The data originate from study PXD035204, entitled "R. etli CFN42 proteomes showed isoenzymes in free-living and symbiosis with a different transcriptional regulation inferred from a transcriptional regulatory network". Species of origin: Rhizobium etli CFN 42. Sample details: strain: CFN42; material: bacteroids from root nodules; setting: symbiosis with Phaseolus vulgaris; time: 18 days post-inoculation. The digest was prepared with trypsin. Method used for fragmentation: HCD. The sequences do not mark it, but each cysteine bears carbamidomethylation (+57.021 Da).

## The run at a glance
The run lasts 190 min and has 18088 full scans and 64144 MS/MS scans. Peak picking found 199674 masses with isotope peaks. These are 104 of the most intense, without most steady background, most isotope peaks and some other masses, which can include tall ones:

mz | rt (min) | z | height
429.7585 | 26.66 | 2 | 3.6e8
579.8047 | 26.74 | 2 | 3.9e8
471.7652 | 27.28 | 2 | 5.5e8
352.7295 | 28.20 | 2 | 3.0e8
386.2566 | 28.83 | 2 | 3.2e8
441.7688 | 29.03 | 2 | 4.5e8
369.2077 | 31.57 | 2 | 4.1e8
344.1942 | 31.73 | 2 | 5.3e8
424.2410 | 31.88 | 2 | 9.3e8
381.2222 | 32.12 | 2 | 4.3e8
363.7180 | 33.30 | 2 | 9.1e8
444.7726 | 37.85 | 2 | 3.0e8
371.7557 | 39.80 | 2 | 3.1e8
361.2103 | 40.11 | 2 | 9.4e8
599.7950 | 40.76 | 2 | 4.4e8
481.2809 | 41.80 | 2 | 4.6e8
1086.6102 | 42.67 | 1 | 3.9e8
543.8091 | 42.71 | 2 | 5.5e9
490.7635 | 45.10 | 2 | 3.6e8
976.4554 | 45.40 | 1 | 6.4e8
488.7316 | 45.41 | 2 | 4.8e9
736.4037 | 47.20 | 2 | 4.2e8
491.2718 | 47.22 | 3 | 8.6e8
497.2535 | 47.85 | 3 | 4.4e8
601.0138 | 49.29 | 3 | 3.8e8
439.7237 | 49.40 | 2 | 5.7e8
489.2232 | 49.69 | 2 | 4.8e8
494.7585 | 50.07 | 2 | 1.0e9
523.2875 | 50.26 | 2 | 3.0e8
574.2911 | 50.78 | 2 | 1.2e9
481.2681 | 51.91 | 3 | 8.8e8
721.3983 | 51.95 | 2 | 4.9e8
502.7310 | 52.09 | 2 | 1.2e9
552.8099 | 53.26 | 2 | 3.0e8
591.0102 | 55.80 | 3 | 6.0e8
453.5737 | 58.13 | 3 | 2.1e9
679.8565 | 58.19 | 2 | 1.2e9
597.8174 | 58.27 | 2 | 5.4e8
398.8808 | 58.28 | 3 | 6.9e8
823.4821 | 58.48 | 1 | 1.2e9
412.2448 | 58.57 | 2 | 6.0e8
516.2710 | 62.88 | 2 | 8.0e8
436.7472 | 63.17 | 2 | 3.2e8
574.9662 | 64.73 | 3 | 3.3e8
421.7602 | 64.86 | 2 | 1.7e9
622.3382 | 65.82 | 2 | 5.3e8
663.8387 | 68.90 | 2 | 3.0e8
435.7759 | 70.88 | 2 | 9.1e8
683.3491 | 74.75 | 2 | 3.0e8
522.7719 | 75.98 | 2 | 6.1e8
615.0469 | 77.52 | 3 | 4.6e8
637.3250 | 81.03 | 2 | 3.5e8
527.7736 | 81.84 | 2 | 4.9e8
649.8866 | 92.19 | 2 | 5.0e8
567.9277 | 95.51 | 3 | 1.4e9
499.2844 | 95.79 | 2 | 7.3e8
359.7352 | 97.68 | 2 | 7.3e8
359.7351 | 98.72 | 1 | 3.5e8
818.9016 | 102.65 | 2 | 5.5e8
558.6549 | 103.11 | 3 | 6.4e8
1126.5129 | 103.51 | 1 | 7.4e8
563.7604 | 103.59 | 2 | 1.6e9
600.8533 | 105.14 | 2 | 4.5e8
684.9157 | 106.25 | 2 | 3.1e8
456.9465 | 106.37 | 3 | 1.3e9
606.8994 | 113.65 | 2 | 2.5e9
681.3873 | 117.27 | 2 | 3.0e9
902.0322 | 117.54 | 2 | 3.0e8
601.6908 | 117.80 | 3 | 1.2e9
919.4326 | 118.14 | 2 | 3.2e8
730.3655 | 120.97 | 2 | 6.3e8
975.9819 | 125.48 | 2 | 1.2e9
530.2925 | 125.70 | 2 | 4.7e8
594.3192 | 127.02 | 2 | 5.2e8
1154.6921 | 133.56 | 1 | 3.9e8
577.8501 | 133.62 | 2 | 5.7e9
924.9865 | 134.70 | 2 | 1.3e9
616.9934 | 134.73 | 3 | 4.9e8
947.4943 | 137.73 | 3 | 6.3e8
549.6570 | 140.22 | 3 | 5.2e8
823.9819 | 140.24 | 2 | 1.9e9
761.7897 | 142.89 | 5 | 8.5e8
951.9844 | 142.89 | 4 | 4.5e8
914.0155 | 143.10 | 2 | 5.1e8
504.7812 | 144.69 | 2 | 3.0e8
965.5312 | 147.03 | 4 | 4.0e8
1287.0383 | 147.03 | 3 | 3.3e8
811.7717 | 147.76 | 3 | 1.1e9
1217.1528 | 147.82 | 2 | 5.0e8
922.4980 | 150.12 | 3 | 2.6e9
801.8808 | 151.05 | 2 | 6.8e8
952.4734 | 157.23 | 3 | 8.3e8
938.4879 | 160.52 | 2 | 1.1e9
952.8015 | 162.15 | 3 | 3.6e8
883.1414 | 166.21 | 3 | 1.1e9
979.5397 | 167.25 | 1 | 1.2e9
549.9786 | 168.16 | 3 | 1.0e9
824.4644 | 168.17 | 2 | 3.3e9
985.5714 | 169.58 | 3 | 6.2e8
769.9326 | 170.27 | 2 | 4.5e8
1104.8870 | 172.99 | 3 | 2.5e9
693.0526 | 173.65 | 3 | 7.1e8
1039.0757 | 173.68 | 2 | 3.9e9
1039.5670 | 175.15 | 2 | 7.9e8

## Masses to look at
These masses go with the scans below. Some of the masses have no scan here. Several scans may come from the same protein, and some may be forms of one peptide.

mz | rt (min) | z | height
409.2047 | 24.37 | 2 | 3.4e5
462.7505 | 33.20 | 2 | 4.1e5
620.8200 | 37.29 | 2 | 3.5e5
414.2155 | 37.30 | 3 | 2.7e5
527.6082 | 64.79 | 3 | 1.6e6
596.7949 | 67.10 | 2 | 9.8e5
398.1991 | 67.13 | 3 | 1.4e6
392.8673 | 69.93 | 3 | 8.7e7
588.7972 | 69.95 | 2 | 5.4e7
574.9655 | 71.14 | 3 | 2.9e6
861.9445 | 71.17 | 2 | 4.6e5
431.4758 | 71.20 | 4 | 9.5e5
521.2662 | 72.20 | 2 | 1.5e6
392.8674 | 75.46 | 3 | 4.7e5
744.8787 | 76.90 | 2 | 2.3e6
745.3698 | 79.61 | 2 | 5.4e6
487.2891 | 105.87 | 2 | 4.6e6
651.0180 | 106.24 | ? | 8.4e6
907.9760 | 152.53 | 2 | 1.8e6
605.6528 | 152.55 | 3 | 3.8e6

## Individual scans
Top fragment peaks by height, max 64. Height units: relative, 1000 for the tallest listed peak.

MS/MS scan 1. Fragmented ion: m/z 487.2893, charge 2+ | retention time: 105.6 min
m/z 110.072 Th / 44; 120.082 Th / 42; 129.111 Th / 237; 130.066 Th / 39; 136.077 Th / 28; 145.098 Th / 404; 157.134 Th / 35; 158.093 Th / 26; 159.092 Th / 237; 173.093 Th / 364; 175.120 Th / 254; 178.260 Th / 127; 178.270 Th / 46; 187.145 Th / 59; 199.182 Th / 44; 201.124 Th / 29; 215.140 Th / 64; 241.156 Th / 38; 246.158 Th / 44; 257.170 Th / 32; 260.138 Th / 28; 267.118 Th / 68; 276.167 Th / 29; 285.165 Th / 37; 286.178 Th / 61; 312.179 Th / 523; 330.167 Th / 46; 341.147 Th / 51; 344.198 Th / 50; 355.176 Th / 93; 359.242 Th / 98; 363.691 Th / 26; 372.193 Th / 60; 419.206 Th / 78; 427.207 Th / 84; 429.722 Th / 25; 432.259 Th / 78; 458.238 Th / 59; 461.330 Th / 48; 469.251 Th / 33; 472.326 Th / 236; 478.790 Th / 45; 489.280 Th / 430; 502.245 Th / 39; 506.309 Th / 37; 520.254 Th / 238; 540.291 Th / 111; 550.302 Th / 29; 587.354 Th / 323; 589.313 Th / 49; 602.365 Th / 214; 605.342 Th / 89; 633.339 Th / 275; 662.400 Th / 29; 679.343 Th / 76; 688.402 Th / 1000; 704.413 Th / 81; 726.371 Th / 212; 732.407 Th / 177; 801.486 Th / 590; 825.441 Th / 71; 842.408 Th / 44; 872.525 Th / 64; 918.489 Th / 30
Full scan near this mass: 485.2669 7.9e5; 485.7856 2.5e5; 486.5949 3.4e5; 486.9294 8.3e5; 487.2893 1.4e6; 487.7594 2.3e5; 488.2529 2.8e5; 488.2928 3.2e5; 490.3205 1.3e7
Best match: TAITDIIAR (0.99)
From: Enolase (eno, Q2K8W9)
Labelled peaks: 175.120 -> y1, 246.158 -> y2, 359.242 -> y3, 472.326 -> y4, 587.354 -> y5, 688.402 -> y6, 801.486 -> y7, 872.525 -> y8, 173.093 -> b2, 286.178 -> b3, 158.093 -> y1-17, 145.098 -> a2, 187.145 -> internal IT-28, 215.140 -> internal IT, 330.167 -> internal ITD

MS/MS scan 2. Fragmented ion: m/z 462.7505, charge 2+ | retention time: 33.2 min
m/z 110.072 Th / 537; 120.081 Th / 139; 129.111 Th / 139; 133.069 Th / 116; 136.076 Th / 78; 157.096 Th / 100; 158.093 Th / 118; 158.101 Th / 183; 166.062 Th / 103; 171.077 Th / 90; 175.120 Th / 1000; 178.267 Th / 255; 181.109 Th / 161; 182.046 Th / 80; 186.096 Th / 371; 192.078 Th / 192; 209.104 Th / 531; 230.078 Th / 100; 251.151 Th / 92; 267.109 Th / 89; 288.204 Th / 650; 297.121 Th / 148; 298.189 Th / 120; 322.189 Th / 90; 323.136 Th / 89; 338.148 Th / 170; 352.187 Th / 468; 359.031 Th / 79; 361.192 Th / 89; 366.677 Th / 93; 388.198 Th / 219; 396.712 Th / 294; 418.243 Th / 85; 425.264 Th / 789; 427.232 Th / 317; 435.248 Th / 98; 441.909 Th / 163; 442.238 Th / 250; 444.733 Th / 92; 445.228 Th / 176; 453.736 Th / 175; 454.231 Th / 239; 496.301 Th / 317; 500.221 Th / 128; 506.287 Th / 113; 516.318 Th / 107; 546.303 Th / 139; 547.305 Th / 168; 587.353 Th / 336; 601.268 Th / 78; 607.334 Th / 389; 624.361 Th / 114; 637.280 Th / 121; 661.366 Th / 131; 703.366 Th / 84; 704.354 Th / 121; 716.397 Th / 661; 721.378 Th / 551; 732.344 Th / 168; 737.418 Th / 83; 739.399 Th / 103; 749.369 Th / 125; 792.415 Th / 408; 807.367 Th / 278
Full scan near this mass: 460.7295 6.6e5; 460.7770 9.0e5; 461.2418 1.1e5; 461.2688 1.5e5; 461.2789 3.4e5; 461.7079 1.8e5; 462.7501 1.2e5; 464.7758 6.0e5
Best match: AHEAVELR (0.99)
From: Enolase (eno, Q2K8W9)
Labelled peaks: 175.120 -> y1, 288.204 -> y2, 516.318 -> y4, 587.353 -> y5, 716.397 -> y6, 427.232 -> y7^2, 209.104 -> b2, 338.148 -> b3, 158.093 -> y1-17, 181.109 -> a2, 110.072 -> H immonium

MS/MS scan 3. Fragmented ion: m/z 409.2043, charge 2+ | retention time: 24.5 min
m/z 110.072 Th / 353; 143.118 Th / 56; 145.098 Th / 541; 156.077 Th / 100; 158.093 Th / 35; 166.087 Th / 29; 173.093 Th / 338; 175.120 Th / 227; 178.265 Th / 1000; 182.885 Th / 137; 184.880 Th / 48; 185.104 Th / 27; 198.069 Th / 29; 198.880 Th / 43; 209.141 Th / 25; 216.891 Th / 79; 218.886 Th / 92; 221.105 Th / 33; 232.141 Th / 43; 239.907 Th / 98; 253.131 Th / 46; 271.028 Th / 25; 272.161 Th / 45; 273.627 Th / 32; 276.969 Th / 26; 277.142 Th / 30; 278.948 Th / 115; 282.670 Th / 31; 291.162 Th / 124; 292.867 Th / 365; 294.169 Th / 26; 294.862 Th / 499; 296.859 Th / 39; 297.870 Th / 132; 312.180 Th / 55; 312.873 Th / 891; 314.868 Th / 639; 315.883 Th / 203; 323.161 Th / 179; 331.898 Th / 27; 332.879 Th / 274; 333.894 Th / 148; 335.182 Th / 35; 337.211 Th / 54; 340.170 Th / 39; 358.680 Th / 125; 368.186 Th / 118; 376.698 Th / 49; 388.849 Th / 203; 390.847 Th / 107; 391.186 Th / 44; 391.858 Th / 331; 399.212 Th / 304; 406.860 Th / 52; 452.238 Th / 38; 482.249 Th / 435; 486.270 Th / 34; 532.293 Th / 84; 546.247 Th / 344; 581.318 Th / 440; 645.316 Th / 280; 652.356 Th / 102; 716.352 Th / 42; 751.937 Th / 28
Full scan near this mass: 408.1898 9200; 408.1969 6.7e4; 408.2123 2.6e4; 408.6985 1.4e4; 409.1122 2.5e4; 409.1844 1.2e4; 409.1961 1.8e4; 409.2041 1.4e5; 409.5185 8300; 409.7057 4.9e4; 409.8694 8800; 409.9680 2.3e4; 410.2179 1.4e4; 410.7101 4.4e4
Best match: TAVM(ox)SHR (0.99)
From: Enolase (eno, Q2K8W9)
Labelled peaks: 175.120 -> y1, 312.180 -> y2, 399.212 -> y3, 546.247 -> y4, 273.627 -> y4^2, 645.316 -> y5, 323.161 -> y5^2, 716.352 -> y6, 358.680 -> y6^2, 173.093 -> b2, 272.161 -> b3, 158.093 -> y1-17, 294.169 -> y2-18, 482.249 -> y4-64, 581.318 -> y5-64, 291.162 -> y5-64^2, 652.356 -> y6-64, 145.098 -> a2, 110.072 -> H immonium

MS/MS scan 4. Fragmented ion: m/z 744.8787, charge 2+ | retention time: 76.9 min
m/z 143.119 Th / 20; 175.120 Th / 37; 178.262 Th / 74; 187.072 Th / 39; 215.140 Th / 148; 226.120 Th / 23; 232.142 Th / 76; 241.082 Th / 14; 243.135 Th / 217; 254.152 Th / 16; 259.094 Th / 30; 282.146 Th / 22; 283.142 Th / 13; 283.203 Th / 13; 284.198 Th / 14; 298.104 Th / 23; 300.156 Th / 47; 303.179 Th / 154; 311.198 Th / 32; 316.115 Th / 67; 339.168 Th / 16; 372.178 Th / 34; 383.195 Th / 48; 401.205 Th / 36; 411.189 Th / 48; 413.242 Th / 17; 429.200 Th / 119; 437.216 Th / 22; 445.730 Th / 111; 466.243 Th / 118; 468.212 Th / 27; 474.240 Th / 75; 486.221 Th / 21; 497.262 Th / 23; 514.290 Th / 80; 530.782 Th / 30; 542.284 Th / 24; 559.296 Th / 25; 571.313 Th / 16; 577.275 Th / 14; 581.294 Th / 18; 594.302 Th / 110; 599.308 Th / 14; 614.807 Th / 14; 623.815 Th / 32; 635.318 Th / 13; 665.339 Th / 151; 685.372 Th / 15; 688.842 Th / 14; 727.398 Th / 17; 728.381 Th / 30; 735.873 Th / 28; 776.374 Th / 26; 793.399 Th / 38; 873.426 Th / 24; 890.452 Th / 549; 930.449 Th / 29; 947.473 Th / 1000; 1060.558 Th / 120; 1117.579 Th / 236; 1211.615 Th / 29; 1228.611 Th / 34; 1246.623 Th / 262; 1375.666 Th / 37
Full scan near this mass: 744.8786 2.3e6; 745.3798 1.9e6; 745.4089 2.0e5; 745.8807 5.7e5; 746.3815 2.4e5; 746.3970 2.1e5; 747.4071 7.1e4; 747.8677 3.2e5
Best match: IEEGLGPQAQYAGR (0.99)
From: Enolase (eno, Q2K8W9)
Labelled peaks: 175.120 -> y1, 232.142 -> y2, 303.179 -> y3, 466.243 -> y4, 594.302 -> y5, 665.339 -> y6, 793.399 -> y7, 890.452 -> y8, 445.730 -> y8^2, 947.473 -> y9, 474.240 -> y9^2, 1060.558 -> y10, 530.782 -> y10^2, 1117.579 -> y11, 559.296 -> y11^2, 1246.623 -> y12, 623.815 -> y12^2, 1375.666 -> y13, 243.135 -> b2, 372.178 -> b3, 429.200 -> b4, 542.284 -> b5, 599.308 -> b6, 577.275 -> y5-17, 776.374 -> y7-17, 873.426 -> y8-17, 437.216 -> y8-17^2, 930.449 -> y9-17, 1228.611 -> y12-18, 614.807 -> y12-18^2, 411.189 -> b4-18, 581.294 -> b6-18, 215.140 -> a2, 401.205 -> a4, 514.290 -> a5, 571.313 -> a6, 735.873 -> prec-18^2, 187.072 -> internal EG, 226.120 -> internal PQ, 241.082 -> internal EE-18, 259.094 -> internal EE, 282.146 -> internal EGL-18, 283.142 -> internal GPQ, 298.104 -> internal EEG-18, 300.156 -> internal EGL, 316.115 -> internal EEG

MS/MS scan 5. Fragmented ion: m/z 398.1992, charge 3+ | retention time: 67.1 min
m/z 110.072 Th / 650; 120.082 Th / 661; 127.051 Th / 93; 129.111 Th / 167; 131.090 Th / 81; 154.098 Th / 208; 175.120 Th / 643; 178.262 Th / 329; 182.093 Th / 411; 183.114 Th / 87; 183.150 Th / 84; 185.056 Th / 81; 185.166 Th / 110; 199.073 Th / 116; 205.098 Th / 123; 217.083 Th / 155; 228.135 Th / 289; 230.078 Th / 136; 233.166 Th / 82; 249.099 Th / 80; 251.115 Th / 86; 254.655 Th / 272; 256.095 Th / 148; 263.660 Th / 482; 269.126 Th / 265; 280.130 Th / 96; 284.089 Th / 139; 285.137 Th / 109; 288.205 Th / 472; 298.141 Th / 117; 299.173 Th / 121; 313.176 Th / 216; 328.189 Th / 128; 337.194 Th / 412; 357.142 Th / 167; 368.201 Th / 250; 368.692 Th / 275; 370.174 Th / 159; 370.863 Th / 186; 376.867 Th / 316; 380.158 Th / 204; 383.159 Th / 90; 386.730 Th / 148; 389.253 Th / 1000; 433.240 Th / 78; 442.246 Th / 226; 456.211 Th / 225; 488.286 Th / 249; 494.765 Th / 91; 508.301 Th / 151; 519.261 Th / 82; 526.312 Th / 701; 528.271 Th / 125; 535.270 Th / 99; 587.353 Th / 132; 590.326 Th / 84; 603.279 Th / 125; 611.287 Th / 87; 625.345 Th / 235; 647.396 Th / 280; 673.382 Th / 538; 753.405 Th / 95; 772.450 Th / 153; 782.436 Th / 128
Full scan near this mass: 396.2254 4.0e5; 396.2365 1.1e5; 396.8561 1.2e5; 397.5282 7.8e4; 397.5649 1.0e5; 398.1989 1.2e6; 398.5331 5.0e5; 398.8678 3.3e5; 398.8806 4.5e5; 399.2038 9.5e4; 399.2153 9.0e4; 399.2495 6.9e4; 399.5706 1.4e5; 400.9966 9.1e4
Best match: M(ox)GSEVFHTLR (0.99)
From: Enolase (eno, Q2K8W9)
Labelled peaks: 175.120 -> y1, 288.205 -> y2, 389.253 -> y3, 526.312 -> y4, 263.660 -> y4^2, 673.382 -> y5, 337.194 -> y5^2, 772.450 -> y6, 386.730 -> y6^2, 494.765 -> y8^2, 508.301 -> y4-18, 254.655 -> y4-18^2, 328.189 -> y5-18^2, 442.246 -> y7-18^2, 357.142 -> b4-64, 456.211 -> b5-64, 603.279 -> b6-64, 376.867 -> prec-64^3, 199.073 -> internal SE-18, 217.083 -> internal SE, 285.137 -> internal FH, 110.072 -> H immonium, 120.082 -> F immonium

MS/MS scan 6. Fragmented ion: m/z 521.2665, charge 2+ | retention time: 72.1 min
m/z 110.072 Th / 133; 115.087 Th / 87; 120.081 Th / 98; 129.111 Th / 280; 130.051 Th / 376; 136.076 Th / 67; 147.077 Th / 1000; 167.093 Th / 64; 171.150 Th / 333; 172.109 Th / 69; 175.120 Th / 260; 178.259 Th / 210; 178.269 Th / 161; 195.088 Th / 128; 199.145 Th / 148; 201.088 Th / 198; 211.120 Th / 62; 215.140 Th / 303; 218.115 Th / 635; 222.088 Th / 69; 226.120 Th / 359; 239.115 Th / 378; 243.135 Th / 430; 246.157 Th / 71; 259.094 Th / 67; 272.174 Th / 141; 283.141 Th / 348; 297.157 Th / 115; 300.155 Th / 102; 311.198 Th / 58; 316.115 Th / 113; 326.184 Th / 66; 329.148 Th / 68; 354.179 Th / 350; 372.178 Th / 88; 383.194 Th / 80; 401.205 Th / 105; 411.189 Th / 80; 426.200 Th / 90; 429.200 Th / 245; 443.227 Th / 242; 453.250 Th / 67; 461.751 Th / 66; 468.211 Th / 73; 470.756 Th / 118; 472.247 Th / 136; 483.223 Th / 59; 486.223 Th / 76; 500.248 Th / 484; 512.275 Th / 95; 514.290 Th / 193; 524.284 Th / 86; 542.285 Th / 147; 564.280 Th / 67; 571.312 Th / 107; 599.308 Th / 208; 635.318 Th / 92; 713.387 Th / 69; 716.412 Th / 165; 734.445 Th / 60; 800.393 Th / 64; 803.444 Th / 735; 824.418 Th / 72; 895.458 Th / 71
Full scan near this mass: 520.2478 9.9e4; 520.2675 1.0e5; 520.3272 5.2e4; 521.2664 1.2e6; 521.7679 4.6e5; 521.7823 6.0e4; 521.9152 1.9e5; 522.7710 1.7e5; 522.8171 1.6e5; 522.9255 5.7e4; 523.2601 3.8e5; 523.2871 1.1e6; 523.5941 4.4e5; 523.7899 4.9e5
Against scan 4, the neutral mass is about 447.22 Da lighter. Shared peaks include scan 4's b2, b3, b4, b5 and b6. Moved by the same mass: scan 4's y5 to 147.077 (y1 here), y6 to 218.115 (y2 here), y8 to 443.227 (y4 here), y9 to 500.248 (y5 here).
Best match: IEEGLGPQAQ (0.99)
From: Enolase (eno, Q2K8W9)
Labelled peaks: 147.077 -> y1, 218.115 -> y2, 443.227 -> y4, 500.248 -> y5, 243.135 -> b2, 372.178 -> b3, 429.200 -> b4, 542.285 -> b5, 599.308 -> b6, 824.418 -> b8, 895.458 -> b9, 130.051 -> y1-17, 201.088 -> y2-17, 329.148 -> y3-17, 426.200 -> y4-17, 483.223 -> y5-17, 411.189 -> b4-18, 215.140 -> a2, 401.205 -> a4, 514.290 -> a5, 571.312 -> a6, 226.120 -> internal PQ, 259.094 -> internal EE, 283.141 -> internal GPQ, 297.157 -> internal PQA, 300.155 -> internal EGL, 316.115 -> internal EEG, 354.179 -> internal GPQA

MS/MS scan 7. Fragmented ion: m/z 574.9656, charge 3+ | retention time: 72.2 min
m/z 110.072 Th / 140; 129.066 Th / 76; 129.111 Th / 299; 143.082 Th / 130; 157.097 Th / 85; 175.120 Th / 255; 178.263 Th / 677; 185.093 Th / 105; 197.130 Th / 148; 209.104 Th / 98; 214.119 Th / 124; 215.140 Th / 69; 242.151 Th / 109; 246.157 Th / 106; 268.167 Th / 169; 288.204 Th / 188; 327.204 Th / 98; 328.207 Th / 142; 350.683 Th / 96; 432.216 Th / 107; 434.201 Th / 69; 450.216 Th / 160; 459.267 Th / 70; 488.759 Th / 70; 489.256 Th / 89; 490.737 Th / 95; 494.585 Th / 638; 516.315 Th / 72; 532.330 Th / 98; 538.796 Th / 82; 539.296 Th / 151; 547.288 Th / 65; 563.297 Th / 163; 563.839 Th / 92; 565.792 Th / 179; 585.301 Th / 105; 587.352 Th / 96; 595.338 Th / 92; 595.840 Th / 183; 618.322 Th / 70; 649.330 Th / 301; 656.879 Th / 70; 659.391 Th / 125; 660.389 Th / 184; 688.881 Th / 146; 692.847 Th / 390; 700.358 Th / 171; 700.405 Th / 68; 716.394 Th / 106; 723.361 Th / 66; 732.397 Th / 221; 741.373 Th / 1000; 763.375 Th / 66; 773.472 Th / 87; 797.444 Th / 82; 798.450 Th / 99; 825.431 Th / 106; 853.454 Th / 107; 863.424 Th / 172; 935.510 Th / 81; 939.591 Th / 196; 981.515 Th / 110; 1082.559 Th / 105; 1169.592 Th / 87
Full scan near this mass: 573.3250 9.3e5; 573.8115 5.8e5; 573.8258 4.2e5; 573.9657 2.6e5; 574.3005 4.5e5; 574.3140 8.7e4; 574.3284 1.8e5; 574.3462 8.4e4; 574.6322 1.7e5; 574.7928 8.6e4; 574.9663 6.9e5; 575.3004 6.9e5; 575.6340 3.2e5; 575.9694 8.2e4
Compared with scan 2, this peptide measures about 798.39 Da heavier. The peaks in common include that scan's y1, y2, y4, y5 and y6.
Best match: AAVPSGASTGAHEAVELR (0.99)
From: Enolase (eno, Q2K8W9)
Labelled peaks: 175.120 -> y1, 288.204 -> y2, 516.315 -> y4, 587.352 -> y5, 716.394 -> y6, 853.454 -> y7, 981.515 -> y9, 1082.559 -> y10, 1169.592 -> y11, 585.301 -> y11^2, 649.330 -> y13^2, 692.847 -> y14^2, 741.373 -> y15^2, 494.585 -> y15^3, 143.082 -> b2, 242.151 -> b3, 268.167 -> internal AVP, 110.072 -> H immonium

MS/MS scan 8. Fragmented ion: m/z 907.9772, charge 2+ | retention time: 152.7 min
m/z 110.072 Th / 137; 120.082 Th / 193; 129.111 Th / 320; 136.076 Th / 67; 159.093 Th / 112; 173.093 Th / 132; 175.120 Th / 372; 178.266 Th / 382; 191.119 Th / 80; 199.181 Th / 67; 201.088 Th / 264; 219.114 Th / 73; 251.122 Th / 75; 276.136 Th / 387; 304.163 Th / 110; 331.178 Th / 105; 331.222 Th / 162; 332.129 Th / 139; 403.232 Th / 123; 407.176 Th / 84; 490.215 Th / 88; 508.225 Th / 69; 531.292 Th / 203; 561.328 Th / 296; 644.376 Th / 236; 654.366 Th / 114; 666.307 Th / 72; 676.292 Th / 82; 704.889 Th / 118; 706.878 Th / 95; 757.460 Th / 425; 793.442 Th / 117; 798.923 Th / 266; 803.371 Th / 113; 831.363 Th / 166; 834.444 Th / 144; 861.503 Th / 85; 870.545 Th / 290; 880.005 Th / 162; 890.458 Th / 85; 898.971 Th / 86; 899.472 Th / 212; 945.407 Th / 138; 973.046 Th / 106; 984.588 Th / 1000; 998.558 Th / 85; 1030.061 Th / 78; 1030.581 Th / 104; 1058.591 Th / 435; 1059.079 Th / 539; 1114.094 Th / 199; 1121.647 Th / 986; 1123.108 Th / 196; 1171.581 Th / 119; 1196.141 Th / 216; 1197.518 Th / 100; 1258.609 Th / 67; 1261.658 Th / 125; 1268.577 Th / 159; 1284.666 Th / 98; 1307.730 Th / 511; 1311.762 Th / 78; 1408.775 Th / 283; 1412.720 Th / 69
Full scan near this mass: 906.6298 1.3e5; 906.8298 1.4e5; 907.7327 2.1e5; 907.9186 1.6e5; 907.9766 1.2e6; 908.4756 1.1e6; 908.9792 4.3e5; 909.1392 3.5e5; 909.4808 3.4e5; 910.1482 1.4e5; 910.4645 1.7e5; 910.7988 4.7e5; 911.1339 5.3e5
Best match: FAGMTWHNILLQVER (0.99)
From: Probable hydrolase phosphatase protein (RHE_CH00986, Q2KBI9)
Labelled peaks: 175.120 -> y1, 304.163 -> y2, 403.232 -> y3, 531.292 -> y4, 644.376 -> y5, 757.460 -> y6, 870.545 -> y7, 984.588 -> y8, 1121.647 -> y9, 561.328 -> y9^2, 1307.730 -> y10, 654.366 -> y10^2, 1408.775 -> y11, 704.889 -> y11^2, 798.923 -> y13^2, 834.444 -> y14^2, 219.114 -> b2, 276.136 -> b3, 407.176 -> b4, 508.225 -> b5, 831.363 -> b7, 945.407 -> b8, 1171.581 -> b10, 1284.666 -> b11, 1412.720 -> b12, 490.215 -> b5-18, 676.292 -> b6-18, 191.119 -> a2, 803.371 -> a7, 898.971 -> prec-18^2, 899.472 -> prec-17^2, 110.072 -> H immonium, 120.082 -> F immonium, 159.093 -> W immonium

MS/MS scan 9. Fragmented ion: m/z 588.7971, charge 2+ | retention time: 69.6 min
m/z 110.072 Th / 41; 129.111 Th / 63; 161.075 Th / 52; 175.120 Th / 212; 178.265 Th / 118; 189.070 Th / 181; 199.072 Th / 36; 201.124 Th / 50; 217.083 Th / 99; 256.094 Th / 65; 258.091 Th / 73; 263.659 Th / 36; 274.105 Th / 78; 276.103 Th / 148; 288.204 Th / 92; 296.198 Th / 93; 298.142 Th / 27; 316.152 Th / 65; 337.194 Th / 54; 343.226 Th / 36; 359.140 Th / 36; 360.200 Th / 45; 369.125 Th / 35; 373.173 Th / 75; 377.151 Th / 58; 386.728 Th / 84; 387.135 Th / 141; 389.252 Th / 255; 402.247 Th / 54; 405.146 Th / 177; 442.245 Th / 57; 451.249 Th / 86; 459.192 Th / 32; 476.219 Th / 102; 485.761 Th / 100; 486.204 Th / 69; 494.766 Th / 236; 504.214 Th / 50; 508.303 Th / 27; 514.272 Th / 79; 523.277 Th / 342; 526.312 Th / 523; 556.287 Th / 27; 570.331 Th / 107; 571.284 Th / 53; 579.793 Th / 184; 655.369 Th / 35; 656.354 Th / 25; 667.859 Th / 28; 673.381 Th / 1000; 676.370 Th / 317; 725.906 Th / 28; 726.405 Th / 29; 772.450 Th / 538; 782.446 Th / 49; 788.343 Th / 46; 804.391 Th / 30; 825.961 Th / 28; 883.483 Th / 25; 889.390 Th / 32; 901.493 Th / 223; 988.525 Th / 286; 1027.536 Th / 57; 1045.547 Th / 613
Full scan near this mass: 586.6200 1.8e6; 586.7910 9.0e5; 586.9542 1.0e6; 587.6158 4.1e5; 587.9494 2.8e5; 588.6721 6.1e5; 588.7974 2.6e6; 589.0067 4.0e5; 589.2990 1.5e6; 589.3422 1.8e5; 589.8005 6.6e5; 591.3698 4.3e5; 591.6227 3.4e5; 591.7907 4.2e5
Relative to scan 5, this peptide measures about 16.00 Da lighter. Shared peaks include that scan's y2, y3, y4, y5, y5^2, y6, y6^2 and y8^2.
Best match: MGSEVFHTLR (0.99)
From: Enolase (eno, Q2K8W9)
Labelled peaks: 175.120 -> y1, 288.204 -> y2, 389.252 -> y3, 526.312 -> y4, 673.381 -> y5, 337.194 -> y5^2, 772.450 -> y6, 386.728 -> y6^2, 901.493 -> y7, 451.249 -> y7^2, 988.525 -> y8, 494.766 -> y8^2, 1045.547 -> y9, 523.277 -> y9^2, 189.070 -> b2, 276.103 -> b3, 405.146 -> b4, 504.214 -> b5, 788.343 -> b7, 889.390 -> b8, 508.303 -> y4-18, 655.369 -> y5-18, 656.354 -> y5-17, 883.483 -> y7-18, 442.245 -> y7-18^2, 485.761 -> y8-18^2, 1027.536 -> y9-18, 514.272 -> y9-18^2, 258.091 -> b3-18, 387.135 -> b4-18, 486.204 -> b5-18, 161.075 -> a2, 377.151 -> a4, 476.219 -> a5, 579.793 -> prec-18^2, 199.072 -> internal SE-18, 217.083 -> internal SE, 256.094 -> internal GSE-18, 274.105 -> internal GSE, 298.142 -> internal SEV-18, 316.152 -> internal SEV, 373.173 -> internal GSEV, 110.072 -> H immonium

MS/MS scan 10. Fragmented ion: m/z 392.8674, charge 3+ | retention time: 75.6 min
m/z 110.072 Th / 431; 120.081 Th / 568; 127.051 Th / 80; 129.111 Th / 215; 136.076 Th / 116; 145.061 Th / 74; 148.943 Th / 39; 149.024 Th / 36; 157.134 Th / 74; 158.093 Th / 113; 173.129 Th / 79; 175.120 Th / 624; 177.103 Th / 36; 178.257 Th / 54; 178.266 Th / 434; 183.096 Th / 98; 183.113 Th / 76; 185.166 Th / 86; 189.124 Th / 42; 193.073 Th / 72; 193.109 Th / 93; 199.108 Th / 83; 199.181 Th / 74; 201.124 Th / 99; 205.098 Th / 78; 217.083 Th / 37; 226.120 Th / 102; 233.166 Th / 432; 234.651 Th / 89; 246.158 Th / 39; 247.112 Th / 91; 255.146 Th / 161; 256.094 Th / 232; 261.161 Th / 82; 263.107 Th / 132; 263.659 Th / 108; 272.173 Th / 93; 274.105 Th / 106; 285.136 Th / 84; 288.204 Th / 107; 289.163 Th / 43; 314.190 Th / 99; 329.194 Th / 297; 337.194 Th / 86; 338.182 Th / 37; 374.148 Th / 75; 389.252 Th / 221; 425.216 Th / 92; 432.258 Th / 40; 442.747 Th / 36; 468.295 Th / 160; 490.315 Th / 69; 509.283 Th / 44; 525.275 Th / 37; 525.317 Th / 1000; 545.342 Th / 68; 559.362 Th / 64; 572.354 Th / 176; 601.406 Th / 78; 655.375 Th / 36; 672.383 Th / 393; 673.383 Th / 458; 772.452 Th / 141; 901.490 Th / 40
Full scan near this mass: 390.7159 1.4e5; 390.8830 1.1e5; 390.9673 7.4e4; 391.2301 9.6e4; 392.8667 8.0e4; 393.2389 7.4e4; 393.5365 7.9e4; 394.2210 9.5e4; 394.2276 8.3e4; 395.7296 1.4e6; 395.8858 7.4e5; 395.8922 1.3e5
The same neutral mass as scan 9, in a different charge state, but 6 min later. The peaks in common include scan 9's y1, y2, y3, y5, y5^2, y6 and y7.
Best match: MGSEVFHTLR (0.99)
From: Enolase (eno, Q2K8W9)
Labelled peaks: 175.120 -> y1, 288.204 -> y2, 389.252 -> y3, 263.659 -> y4^2, 673.383 -> y5, 337.194 -> y5^2, 772.452 -> y6, 901.490 -> y7, 158.093 -> y1-17, 509.283 -> y4-17, 255.146 -> y4-17^2, 655.375 -> y5-18, 256.094 -> internal GSE-18, 274.105 -> internal GSE, 110.072 -> H immonium, 120.081 -> F immonium

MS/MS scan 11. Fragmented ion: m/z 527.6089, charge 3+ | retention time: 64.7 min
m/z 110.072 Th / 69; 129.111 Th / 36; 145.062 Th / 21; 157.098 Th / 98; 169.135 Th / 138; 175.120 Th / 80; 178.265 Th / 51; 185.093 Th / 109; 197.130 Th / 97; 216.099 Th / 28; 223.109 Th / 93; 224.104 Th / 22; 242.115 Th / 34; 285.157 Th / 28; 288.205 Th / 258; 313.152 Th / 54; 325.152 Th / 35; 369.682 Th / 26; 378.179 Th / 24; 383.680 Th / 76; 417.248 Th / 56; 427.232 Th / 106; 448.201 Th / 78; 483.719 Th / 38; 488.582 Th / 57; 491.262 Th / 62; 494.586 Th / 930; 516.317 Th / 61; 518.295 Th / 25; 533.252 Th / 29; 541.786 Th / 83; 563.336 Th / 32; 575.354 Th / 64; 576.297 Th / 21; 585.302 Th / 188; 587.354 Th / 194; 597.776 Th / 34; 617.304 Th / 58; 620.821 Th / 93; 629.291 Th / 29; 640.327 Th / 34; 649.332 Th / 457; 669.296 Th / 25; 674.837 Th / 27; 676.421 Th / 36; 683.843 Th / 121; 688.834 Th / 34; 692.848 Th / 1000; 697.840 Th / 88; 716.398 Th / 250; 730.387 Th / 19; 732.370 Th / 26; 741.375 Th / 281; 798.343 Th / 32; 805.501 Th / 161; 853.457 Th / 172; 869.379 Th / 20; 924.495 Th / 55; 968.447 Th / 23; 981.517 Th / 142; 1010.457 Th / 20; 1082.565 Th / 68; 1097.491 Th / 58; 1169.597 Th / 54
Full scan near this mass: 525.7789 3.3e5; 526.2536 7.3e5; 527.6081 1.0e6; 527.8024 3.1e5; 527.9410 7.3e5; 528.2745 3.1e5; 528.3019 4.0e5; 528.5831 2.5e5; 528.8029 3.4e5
Relative to scan 7, this peptide measures about 142.07 Da lighter. The peaks in common include scan 7's y9, y10, y11, y11^2, y13^2, y14^2, y15^2 and y15^3.
Best match: VPSGASTGAHEAVELR (0.99)
From: Enolase (eno, Q2K8W9)
Labelled peaks: 175.120 -> y1, 288.205 -> y2, 417.248 -> y3, 516.317 -> y4, 587.354 -> y5, 716.398 -> y6, 853.457 -> y7, 427.232 -> y7^2, 924.495 -> y8, 981.517 -> y9, 491.262 -> y9^2, 1082.565 -> y10, 541.786 -> y10^2, 1169.597 -> y11, 585.302 -> y11^2, 620.821 -> y12^2, 649.332 -> y13^2, 692.848 -> y14^2, 741.375 -> y15^2, 494.586 -> y15^3, 197.130 -> b2, 533.252 -> b12^2, 576.297 -> y11-18^2, 640.327 -> y13-18^2, 683.843 -> y14-18^2, 732.370 -> y15-18^2, 169.135 -> a2, 145.062 -> internal SG, 157.098 -> internal PS-28, 185.093 -> internal PS, 216.099 -> internal SGA, 224.104 -> internal PSG-18, 242.115 -> internal PSG, 313.152 -> internal PSGA, 110.072 -> H immonium

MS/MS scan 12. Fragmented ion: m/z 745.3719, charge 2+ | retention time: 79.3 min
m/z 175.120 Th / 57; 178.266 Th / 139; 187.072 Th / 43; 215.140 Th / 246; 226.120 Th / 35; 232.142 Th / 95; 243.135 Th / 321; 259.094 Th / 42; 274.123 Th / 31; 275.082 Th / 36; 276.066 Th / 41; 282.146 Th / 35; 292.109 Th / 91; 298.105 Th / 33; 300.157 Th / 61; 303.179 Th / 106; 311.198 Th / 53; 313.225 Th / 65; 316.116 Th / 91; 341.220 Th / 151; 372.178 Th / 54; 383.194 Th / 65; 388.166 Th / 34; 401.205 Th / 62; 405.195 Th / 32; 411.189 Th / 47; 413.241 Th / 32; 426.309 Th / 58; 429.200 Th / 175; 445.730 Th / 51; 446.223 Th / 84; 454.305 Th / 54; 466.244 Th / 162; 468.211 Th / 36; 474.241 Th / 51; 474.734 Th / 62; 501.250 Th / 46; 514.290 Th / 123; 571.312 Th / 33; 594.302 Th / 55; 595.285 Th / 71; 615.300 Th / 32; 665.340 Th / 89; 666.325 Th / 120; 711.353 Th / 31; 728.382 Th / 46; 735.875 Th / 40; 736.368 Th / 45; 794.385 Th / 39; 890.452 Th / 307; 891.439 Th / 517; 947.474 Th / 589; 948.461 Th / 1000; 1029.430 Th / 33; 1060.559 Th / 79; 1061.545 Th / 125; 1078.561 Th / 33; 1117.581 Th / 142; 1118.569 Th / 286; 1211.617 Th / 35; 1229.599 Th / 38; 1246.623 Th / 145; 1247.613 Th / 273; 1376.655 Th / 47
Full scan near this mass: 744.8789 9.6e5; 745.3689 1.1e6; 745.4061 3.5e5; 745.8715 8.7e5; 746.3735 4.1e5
Against scan 4, the neutral mass is about 0.99 Da heavier. Recurring here: scan 4's b2, b3, b4, y1, y2, y3 and y4. Moved by the same mass, divided by the ion's charge: scan 4's y5 to 595.285, y6 to 666.325, y7 to 794.385, y8 to 891.439, y8^2 to 446.223.
Best match: IEEGLGPQAQ(deam)YAGR (0.60) / IEEGLGPQ(deam)AQYAGR (0.35)
From: Enolase (eno, Q2K8W9)
Labelled peaks (best match): 175.120 -> y1, 232.142 -> y2, 303.179 -> y3, 466.244 -> y4, 595.285 -> y5, 666.325 -> y6, 794.385 -> y7, 891.439 -> y8, 446.223 -> y8^2, 948.461 -> y9, 474.734 -> y9^2, 1061.545 -> y10, 1118.569 -> y11, 1247.613 -> y12, 1376.655 -> y13, 243.135 -> b2, 372.178 -> b3, 429.200 -> b4, 1229.599 -> y12-18, 615.300 -> y12-18^2, 411.189 -> b4-18, 215.140 -> a2, 401.205 -> a4, 736.368 -> prec-18^2, 187.072 -> internal EG, 226.120 -> internal PQ, 259.094 -> internal EE, 282.146 -> internal EGL-18, 298.105 -> internal EEG-18, 300.157 -> internal EGL, 316.116 -> internal EEG

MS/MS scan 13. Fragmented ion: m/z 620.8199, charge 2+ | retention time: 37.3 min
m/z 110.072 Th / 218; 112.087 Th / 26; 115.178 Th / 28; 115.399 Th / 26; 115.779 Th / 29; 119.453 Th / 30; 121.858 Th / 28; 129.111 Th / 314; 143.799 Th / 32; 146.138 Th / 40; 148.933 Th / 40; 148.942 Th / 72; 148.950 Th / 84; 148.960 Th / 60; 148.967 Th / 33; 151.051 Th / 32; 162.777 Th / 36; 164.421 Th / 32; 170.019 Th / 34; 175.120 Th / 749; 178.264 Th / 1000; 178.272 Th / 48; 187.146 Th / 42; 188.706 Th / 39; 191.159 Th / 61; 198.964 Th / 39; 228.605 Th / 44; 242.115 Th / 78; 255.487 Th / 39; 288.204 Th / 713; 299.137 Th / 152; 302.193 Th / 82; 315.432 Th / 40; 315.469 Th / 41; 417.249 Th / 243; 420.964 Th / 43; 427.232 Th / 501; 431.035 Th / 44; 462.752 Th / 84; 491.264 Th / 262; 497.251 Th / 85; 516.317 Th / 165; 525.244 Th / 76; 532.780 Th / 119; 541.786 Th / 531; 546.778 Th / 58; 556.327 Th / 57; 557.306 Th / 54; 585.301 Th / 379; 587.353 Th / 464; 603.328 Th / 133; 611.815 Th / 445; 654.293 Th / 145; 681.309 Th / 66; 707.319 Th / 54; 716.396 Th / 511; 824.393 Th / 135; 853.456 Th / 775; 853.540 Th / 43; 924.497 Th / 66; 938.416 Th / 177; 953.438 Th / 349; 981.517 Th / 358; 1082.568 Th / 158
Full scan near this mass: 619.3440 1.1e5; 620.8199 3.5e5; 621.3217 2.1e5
Compared with scan 2, this peptide measures about 316.14 Da heavier. Recurring here: scan 2's y1, y2, y4, y5, y6 and y7^2. Moved by the same mass: that scan's b2 to 525.244 (b6 here), b3 to 654.293 (b7 here).
Best match: ASTGAHEAVELR (0.99)
From: Enolase (eno, Q2K8W9)
Labelled peaks: 175.120 -> y1, 288.204 -> y2, 417.249 -> y3, 516.317 -> y4, 587.353 -> y5, 716.396 -> y6, 853.456 -> y7, 427.232 -> y7^2, 924.497 -> y8, 462.752 -> y8^2, 981.517 -> y9, 491.264 -> y9^2, 1082.568 -> y10, 541.786 -> y10^2, 585.301 -> y11^2, 525.244 -> b6, 654.293 -> b7, 824.393 -> b9, 953.438 -> b10, 532.780 -> y10-18^2, 242.115 -> b3-18, 299.137 -> b4-18, 707.319 -> b8-18, 497.251 -> a6, 611.815 -> prec-18^2, 110.072 -> H immonium, 112.087 -> R-17 immonium

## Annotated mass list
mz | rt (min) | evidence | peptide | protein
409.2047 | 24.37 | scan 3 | TAVM(ox)SHR | eno
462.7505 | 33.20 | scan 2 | AHEAVELR | eno
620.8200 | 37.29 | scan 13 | ASTGAHEAVELR | eno
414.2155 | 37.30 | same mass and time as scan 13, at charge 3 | ASTGAHEAVELR | eno
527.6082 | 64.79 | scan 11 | VPSGASTGAHEAVELR | eno
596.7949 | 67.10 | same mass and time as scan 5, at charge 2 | M(ox)GSEVFHTLR | eno
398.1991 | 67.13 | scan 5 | M(ox)GSEVFHTLR | eno
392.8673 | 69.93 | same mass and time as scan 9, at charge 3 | MGSEVFHTLR | eno
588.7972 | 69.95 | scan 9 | MGSEVFHTLR | eno
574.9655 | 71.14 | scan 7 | AAVPSGASTGAHEAVELR | eno
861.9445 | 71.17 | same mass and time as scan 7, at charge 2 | AAVPSGASTGAHEAVELR | eno
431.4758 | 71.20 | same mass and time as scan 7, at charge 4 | AAVPSGASTGAHEAVELR | eno
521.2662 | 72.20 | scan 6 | IEEGLGPQAQ | eno
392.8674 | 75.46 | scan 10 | MGSEVFHTLR | eno
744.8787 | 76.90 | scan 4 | IEEGLGPQAQYAGR | eno
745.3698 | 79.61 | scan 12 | IEEGLGPQAQ(deam)YAGR (site uncertain) | eno
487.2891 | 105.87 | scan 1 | TAITDIIAR | eno
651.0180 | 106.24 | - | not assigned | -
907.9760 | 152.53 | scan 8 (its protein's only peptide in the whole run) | FAGMTWHNILLQVER | Probable hydrolase phosphatase protein (Q2KBI9) (rests on one peptide)
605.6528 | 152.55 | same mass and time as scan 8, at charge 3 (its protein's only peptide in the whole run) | FAGMTWHNILLQVER | Probable hydrolase phosphatase protein (Q2KBI9) (rests on one peptide)

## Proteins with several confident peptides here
- Scans 1, 2, 3, 4, 5, 6, 7, 9, 10, 11, 12 and 13: 9 peptides of Enolase (eno, Q2K8W9). These scans cover residues 2-10, 35-52, 180-189, 359-365 and 406-419 of its 424 residues.